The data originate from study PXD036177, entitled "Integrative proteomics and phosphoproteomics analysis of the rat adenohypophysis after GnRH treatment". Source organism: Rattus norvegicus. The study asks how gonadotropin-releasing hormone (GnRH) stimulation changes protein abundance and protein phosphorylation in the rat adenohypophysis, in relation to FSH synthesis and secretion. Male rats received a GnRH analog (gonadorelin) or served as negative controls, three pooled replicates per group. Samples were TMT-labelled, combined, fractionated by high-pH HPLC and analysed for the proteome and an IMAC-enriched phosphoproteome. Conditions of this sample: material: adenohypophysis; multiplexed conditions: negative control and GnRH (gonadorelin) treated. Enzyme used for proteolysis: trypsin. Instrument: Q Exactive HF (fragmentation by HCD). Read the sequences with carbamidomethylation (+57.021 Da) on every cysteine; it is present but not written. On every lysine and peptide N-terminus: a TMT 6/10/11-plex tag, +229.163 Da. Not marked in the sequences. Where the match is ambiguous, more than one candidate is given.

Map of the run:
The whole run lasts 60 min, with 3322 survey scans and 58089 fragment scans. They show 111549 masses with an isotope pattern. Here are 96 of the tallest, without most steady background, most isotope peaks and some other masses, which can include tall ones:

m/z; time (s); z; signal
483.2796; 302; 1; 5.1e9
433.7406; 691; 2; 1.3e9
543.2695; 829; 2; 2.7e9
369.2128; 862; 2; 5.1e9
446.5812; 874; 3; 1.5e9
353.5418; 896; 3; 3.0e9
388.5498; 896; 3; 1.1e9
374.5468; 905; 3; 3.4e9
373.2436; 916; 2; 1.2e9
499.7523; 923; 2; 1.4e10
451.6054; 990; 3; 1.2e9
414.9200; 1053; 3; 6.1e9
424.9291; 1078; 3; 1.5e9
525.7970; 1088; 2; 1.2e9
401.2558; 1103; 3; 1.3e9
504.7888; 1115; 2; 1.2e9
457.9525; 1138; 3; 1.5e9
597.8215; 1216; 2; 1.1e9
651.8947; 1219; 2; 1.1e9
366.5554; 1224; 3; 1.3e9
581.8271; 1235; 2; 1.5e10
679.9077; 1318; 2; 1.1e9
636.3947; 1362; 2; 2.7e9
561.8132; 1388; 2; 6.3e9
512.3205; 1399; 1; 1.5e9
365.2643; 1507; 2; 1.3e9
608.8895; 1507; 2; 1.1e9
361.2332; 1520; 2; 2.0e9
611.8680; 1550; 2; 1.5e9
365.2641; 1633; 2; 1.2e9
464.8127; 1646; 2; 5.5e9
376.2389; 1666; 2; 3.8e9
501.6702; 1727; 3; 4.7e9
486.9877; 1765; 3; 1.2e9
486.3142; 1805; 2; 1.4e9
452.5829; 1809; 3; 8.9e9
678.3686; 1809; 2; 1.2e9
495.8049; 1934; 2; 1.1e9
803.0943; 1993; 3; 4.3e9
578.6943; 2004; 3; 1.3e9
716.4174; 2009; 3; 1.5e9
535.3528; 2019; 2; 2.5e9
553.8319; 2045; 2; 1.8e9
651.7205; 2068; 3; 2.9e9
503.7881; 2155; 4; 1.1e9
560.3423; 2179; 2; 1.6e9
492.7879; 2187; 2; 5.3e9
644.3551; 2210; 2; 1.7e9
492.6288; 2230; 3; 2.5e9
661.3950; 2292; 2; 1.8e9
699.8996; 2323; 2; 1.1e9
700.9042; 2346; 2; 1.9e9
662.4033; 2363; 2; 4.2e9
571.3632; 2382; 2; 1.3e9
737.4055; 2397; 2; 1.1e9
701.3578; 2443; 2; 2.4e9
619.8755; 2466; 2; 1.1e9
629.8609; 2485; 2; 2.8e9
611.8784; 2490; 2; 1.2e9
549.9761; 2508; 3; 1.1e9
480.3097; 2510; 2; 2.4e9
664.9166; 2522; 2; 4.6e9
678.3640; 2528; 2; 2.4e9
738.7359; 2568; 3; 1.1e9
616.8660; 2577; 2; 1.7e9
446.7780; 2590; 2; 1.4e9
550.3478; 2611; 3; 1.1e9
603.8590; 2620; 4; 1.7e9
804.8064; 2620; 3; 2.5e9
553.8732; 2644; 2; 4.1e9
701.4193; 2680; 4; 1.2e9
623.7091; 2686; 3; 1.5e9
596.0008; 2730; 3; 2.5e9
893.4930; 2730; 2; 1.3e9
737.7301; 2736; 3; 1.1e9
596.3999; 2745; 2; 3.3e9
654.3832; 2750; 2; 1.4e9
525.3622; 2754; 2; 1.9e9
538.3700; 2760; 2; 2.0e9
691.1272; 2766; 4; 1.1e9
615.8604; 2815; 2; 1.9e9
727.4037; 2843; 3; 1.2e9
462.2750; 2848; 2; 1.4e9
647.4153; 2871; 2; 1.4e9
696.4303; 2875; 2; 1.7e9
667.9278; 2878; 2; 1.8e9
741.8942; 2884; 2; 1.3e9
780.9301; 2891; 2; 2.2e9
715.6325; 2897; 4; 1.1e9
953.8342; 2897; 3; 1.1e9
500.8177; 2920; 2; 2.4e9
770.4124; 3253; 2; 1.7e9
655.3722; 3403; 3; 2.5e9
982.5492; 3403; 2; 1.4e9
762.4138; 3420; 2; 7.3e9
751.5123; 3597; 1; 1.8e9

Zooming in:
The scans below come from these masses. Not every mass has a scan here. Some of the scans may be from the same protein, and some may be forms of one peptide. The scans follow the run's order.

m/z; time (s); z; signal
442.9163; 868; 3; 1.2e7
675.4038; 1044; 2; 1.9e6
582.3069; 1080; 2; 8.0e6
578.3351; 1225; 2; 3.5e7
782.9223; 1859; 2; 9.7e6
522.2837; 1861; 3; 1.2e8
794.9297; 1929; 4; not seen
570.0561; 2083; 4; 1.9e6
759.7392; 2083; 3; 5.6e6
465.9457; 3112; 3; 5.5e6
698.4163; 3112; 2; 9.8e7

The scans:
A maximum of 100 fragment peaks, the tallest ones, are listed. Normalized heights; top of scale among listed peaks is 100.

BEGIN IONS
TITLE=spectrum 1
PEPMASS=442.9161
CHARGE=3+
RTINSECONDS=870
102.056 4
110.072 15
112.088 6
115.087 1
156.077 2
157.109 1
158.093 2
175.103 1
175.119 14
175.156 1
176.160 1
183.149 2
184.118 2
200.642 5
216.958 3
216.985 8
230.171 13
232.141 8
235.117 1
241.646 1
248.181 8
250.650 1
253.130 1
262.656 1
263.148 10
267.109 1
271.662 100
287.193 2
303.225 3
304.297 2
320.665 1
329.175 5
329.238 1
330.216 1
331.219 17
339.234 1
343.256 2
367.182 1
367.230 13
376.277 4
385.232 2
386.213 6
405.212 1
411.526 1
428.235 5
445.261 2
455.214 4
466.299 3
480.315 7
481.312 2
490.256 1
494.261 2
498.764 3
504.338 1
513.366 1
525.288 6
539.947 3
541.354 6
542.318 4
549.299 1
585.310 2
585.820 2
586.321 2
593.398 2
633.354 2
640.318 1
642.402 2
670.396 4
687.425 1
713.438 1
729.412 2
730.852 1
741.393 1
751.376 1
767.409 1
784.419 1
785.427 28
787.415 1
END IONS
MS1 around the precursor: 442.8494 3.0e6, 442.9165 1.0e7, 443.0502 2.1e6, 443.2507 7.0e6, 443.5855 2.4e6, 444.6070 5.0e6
Peak identities: y1 +R (175.119) | y3 +NR (445.261) | y4 +P (542.318) | y4^2+ (271.662) | y5^2+ +D (329.175) | y8^2+ +PLE (498.764) | b1 +T (331.219) | b3 +PL (541.354) | b4 +E (670.396) | b5 +D (785.427) | y1-18 (157.109) | y1-17 (158.093) | y3-17 (428.235) | y4-17 (525.288) | y4-17^2+ (263.148) | y5-17 (640.318) | y5-17^2+ (320.665) | y8-17^2+ (490.256) | b5-18 (767.409) | a1 (303.225) | a3 (513.366) | a4 (642.402) | internal PLED (455.214) | imm E (102.056) | imm R-17 (112.088) | cleaved tag (230.171)
Likeliest peptide: TPLEDPNRR
Chance of being right: 99%
Other candidates: none

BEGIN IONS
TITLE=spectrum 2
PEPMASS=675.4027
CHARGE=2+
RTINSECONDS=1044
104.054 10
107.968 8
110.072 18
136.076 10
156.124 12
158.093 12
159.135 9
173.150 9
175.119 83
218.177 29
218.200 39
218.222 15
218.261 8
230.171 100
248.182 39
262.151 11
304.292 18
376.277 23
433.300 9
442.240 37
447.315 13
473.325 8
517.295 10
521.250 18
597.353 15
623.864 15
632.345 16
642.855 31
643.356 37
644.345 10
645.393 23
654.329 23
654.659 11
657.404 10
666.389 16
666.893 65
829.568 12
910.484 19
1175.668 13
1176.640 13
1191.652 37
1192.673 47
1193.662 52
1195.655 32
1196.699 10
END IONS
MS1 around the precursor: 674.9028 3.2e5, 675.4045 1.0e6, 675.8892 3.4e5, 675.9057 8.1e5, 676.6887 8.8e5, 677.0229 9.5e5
Peak identities: none
Likeliest peptide: unidentified

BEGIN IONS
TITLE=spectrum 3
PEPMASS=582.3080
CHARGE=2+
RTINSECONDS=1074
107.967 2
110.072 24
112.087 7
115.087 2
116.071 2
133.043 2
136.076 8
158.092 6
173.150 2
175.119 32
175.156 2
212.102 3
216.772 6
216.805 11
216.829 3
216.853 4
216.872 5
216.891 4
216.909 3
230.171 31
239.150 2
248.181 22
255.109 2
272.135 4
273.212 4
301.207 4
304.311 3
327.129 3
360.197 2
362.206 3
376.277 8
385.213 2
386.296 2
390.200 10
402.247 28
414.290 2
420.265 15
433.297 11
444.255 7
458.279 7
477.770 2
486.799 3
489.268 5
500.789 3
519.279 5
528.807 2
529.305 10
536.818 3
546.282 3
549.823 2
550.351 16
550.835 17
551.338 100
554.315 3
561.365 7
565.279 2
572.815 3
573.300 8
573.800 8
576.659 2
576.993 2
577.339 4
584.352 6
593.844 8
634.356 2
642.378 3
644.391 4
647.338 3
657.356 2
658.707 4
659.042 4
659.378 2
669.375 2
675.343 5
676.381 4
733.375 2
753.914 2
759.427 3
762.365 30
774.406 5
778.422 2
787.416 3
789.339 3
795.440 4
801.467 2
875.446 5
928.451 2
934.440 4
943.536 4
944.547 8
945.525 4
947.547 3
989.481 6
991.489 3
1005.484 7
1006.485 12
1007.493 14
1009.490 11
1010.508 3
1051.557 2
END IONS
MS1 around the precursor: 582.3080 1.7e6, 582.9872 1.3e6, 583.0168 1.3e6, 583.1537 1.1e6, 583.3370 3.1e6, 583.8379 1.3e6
Peak identities: y1 +R (175.119) | y3 +LN (402.247) | y6 +GTD (675.343) | y7 +V (774.406) | b1 +C (390.200) | b2 +V (489.268) | b3 +G (546.282) | b4 +T (647.338) | b5 +D (762.365) | b6 +L (875.446) | b7 +N (989.481) | y1-17 (158.092) | y2-17 (272.135) | y3-17 (385.213) | a1 (362.206) | p-18^2+ (573.300) | p-17^2+ (573.800) | imm R-17 (112.087) | imm C(cam) (133.043) | cleaved tag (230.171)
Likeliest peptide: CVGTDLNR
Chance of being right: 99%
Other candidates: none

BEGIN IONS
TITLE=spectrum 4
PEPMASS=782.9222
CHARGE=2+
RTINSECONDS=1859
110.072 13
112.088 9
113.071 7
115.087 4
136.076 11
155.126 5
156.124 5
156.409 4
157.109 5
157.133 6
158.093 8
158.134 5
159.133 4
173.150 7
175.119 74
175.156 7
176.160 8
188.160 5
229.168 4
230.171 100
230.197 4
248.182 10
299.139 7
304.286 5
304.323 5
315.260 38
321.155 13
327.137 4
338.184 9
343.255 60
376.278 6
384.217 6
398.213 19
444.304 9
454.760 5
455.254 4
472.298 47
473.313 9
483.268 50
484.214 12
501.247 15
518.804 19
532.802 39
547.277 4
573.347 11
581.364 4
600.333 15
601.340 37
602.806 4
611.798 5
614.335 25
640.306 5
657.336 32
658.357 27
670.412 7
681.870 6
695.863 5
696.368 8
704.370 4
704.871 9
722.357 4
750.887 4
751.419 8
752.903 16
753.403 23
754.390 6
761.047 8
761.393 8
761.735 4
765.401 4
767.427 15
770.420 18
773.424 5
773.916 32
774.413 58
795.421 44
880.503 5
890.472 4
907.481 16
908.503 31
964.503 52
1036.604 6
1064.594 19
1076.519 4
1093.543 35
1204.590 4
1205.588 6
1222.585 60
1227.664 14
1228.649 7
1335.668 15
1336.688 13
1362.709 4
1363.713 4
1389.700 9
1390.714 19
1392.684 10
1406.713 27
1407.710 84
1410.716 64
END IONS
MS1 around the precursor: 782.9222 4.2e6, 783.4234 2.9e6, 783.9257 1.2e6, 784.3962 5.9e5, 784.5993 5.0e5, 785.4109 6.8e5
Peak identities: y1 +R (175.119) | y2 +Y (338.184) | y3 +Y (501.247) | y5 +GV (657.336) | y6 +I (770.420) | y7 +H (907.481) | y8 +G (964.503) | y9 +E (1093.543) | y9^2+ (547.277) | y10 +E (1222.585) | y10^2+ (611.798) | b1 +I (343.255) | b2 +E (472.298) | b3 +E (601.340) | b4 +G (658.357) | b5 +H (795.421) | b5^2+ (398.213) | b6 +I (908.503) | b6^2+ (454.760) | b7^2+ +G (483.268) | b8 +V (1064.594) | b8^2+ (532.802) | b9 +Y (1227.664) | b9^2+ (614.335) | b10 +Y (1390.714) | b10^2+ (695.863) | y1-18 (157.109) | y1-17 (158.093) | y2-17 (321.155) | y3-17 (484.214) | y5-17 (640.306) | y9-17 (1076.519) | a1 (315.260) | a2 (444.304) | a3 (573.347) | a5 (767.427) | a8 (1036.604) | p-18^2+ (773.916) | p-17^2+ (774.413) | internal YY-28 (299.139) | internal YY (327.137) | imm H (110.072) | imm R-17 (112.088) | imm Y (136.076) | cleaved tag (230.171) | b10^2+ isotope (696.368)
Likeliest peptide: IEEGHIGVYYR
Chance of being right: 99%
Other candidates: none

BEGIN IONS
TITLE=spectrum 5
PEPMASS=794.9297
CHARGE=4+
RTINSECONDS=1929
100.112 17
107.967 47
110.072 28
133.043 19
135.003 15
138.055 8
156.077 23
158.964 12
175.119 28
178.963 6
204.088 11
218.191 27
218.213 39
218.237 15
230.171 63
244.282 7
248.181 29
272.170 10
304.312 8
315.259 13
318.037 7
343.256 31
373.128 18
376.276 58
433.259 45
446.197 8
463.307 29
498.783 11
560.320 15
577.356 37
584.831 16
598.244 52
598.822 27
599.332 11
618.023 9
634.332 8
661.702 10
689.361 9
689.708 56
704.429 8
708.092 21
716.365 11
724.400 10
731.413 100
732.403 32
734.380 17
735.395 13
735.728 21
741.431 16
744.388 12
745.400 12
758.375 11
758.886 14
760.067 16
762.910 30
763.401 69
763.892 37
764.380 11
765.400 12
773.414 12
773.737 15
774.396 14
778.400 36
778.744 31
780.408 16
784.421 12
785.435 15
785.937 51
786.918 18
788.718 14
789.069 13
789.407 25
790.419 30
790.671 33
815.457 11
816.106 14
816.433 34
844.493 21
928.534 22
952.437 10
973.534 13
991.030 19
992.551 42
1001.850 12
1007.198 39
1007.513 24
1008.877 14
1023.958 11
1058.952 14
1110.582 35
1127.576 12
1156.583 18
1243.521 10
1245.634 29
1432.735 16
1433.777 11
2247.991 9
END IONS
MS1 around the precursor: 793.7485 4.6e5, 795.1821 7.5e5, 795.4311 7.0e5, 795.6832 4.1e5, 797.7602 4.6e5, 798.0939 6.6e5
Peak identities: y1 +R (175.119) | y7 (731.413) | y8 +I (844.493) | y9 +E (973.534) | y10 +H (1110.582) | y16^2+ (991.030) | y19^2+ +MAE (1156.583) | b3^2+ +YKD (433.259) | b4^2+ +M (498.783) | b6^2+ +AE (598.822) | b12^3+ (689.708) | b13^3+ +H (735.395) | b14^3+ +E (778.400) | b15^3+ +I (816.106) | p-18^4+ (790.419) | p-17^4+ (790.671) | imm H (110.072) | cleaved tag (230.171) | b13^3+ isotope (735.728)
Likeliest peptide: YKDMAEPAKETDHEIPTISGTR
Chance of being right: 90%
Other candidates: none

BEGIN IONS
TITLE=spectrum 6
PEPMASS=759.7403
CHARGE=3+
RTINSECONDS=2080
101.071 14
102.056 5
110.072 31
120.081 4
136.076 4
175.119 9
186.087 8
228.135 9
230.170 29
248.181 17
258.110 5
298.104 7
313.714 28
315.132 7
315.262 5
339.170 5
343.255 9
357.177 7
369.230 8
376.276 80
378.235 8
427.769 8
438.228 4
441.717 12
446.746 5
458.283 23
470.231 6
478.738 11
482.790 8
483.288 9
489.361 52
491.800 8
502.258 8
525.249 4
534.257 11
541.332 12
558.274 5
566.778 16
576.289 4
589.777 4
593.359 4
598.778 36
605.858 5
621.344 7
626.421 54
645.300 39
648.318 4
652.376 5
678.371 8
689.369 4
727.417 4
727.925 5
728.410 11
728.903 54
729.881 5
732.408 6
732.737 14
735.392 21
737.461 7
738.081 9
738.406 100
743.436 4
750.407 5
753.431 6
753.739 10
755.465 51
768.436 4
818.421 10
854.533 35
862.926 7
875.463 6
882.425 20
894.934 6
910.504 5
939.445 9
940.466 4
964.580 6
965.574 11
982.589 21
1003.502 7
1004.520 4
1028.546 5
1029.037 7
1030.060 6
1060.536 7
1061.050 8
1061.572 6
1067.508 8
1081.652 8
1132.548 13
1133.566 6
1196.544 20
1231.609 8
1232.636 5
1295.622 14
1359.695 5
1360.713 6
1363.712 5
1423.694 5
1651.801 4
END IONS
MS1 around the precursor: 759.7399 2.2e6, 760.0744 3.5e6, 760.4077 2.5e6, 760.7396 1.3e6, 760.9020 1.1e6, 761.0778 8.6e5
Peak identities: y1 +K (376.276) | y2 +I (489.361) | y3 +H (626.421) | y3^2+ (313.714) | y4 +E (755.465) | y4^2+ (378.235) | y5 +V (854.533) | y5^2+ (427.769) | y6 +Q (982.589) | y6^2+ (491.800) | y7 +V (1081.652) | y7^2+ (541.332) | y8^2+ +E (605.858) | b1 +L (343.255) | b2 +D (458.283) | b3 +Y (621.344) | b4 +G (678.371) | b5 +G (735.392) | b6 +M(+15.99) (882.425) | b7 +G (939.445) | b8 +Q (1067.508) | b9 +E (1196.544) | b10 +V (1295.622) | b11 +Q (1423.694) | b13 +VE (1651.801) | b14^2+ +H (894.934) | y4-18 (737.461) | y4-18^2+ (369.230) | y6-18 (964.580) | y6-17 (965.574) | y6-18^2+ (482.790) | y6-17^2+ (483.288) | b6-64 (818.421) | b8-64 (1003.502) | b9-64 (1132.548) | a1 (315.262) | a3 (593.359) | p-64^3+ (738.406) | p-18^3+ (753.739) | internal GQ (186.087) | internal VQ (228.135) | internal QE (258.110) | internal GQE (315.132) | internal QEV-18 (339.170) | internal QEV (357.177) | imm Q (101.071) | imm E (102.056) | imm H (110.072) | imm Y (136.076) | cleaved tag (230.170)
Likeliest peptide: LDYGGM(+15.99)GQEVQVEHIK
Chance of being right: 99%
Other candidates: none

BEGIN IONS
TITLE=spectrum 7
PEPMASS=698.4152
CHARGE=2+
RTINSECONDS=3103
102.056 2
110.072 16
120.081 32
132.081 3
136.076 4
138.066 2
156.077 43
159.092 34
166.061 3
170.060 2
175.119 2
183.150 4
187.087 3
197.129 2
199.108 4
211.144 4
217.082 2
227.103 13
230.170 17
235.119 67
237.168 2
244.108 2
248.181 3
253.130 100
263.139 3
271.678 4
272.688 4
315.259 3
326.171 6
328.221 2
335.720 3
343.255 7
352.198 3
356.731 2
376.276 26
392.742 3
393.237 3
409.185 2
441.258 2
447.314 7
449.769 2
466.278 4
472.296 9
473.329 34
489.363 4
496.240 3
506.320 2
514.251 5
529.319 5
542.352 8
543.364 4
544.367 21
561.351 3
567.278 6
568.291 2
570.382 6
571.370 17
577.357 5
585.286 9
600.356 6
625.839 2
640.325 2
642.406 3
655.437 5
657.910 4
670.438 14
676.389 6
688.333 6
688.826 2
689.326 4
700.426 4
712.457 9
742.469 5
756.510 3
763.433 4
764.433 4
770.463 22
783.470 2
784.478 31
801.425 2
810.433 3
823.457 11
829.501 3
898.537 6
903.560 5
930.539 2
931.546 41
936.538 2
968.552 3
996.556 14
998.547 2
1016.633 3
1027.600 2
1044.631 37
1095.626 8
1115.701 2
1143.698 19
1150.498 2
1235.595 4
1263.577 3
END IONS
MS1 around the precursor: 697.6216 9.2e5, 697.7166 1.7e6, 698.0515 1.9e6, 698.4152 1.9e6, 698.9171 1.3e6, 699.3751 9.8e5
Peak identities: y1 +H (156.077) | y2 +P (253.130) | y3 +V (352.198) | b1 +I (343.255) | b2 +E (472.296) | b3 +V (571.370) | b4 +V (670.438) | b5 +N (784.478) | b6 +F (931.546) | b7 +L (1044.631) | b8 +V (1143.698) | y1-18 (138.066) | y2-18 (235.119) | b7-17 (1027.600) | a1 (315.259) | a7 (1016.633) | a8 (1115.701) | internal VP (197.129) | imm E (102.056) | imm H (110.072) | imm F (120.081) | cleaved tag (230.170)
Likeliest peptide: IEVVNFLVPH
Chance of being right: 99%
Other candidates: none

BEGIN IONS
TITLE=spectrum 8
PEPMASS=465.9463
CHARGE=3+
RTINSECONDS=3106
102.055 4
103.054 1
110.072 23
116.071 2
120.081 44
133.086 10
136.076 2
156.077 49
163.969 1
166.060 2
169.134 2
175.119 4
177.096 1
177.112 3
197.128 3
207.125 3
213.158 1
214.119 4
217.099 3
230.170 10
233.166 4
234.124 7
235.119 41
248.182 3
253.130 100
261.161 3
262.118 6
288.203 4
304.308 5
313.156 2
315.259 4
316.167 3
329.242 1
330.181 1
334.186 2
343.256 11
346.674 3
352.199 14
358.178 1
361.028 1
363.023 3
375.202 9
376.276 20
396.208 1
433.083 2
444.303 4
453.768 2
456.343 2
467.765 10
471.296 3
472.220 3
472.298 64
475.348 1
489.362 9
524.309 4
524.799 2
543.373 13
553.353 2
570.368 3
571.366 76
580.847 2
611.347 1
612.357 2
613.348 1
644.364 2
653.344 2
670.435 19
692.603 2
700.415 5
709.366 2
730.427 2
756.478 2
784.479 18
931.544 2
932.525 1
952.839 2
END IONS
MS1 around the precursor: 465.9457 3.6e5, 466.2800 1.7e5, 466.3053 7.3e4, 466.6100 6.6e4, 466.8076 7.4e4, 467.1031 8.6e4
Same neutral mass as scan 7, in a different charge state and at about the same time. Shared peaks include scan 7's b2, b3, b4, b5, b6, y1, y2 and y3.
Peak identities: y1 +H (156.077) | y2 +P (253.130) | y3 +V (352.199) | y5 +FL (612.357) | b1 +I (343.256) | b2 +E (472.298) | b3 +V (571.366) | b4 +V (670.435) | b5 +N (784.479) | b6 +F (931.544) | y2-18 (235.119) | y3-18 (334.186) | y6-17 (709.366) | b3-18 (553.353) | a1 (315.259) | a2 (444.303) | a3 (543.373) | a5 (756.478) | internal VP-28 (169.134) | internal VP (197.128) | internal LV (213.158) | internal VN (214.119) | internal FL-28 (233.166) | internal NF-28 (234.124) | internal FL (261.161) | internal NF (262.118) | internal NFL (375.202) | imm E (102.055) | imm H (110.072) | imm F (120.081) | cleaved tag (230.170)
Likeliest peptide: IEVVNFLVPH
Chance of being right: 99%
Other candidates: none

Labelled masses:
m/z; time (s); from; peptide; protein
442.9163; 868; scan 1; TPLEDPNRR; Phkb
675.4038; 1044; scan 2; unknown; -
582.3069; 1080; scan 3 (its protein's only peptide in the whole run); CVGTDLNR; Cpb2 (rests on one peptide)
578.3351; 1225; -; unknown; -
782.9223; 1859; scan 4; IEEGHIGVYYR; Erlin2
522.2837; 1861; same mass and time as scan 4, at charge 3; IEEGHIGVYYR; Erlin2
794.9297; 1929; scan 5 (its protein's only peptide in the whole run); YKDMAEPAKETDHEIPTISGTR; Slc6a14 (rests on one peptide)
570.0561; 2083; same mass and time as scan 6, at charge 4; LDYGGM(+15.99)GQEVQVEHIK; Cmbl
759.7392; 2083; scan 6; LDYGGM(+15.99)GQEVQVEHIK; Cmbl
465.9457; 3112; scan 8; IEVVNFLVPH; Erlin2
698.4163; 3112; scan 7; IEVVNFLVPH; Erlin2

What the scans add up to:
- Scans 4, 7 and 8: 2 peptides of Erlin-2 (Erlin2, B5DEH2). These scans cover residues 26-36 and 89-98 of its 339 residues.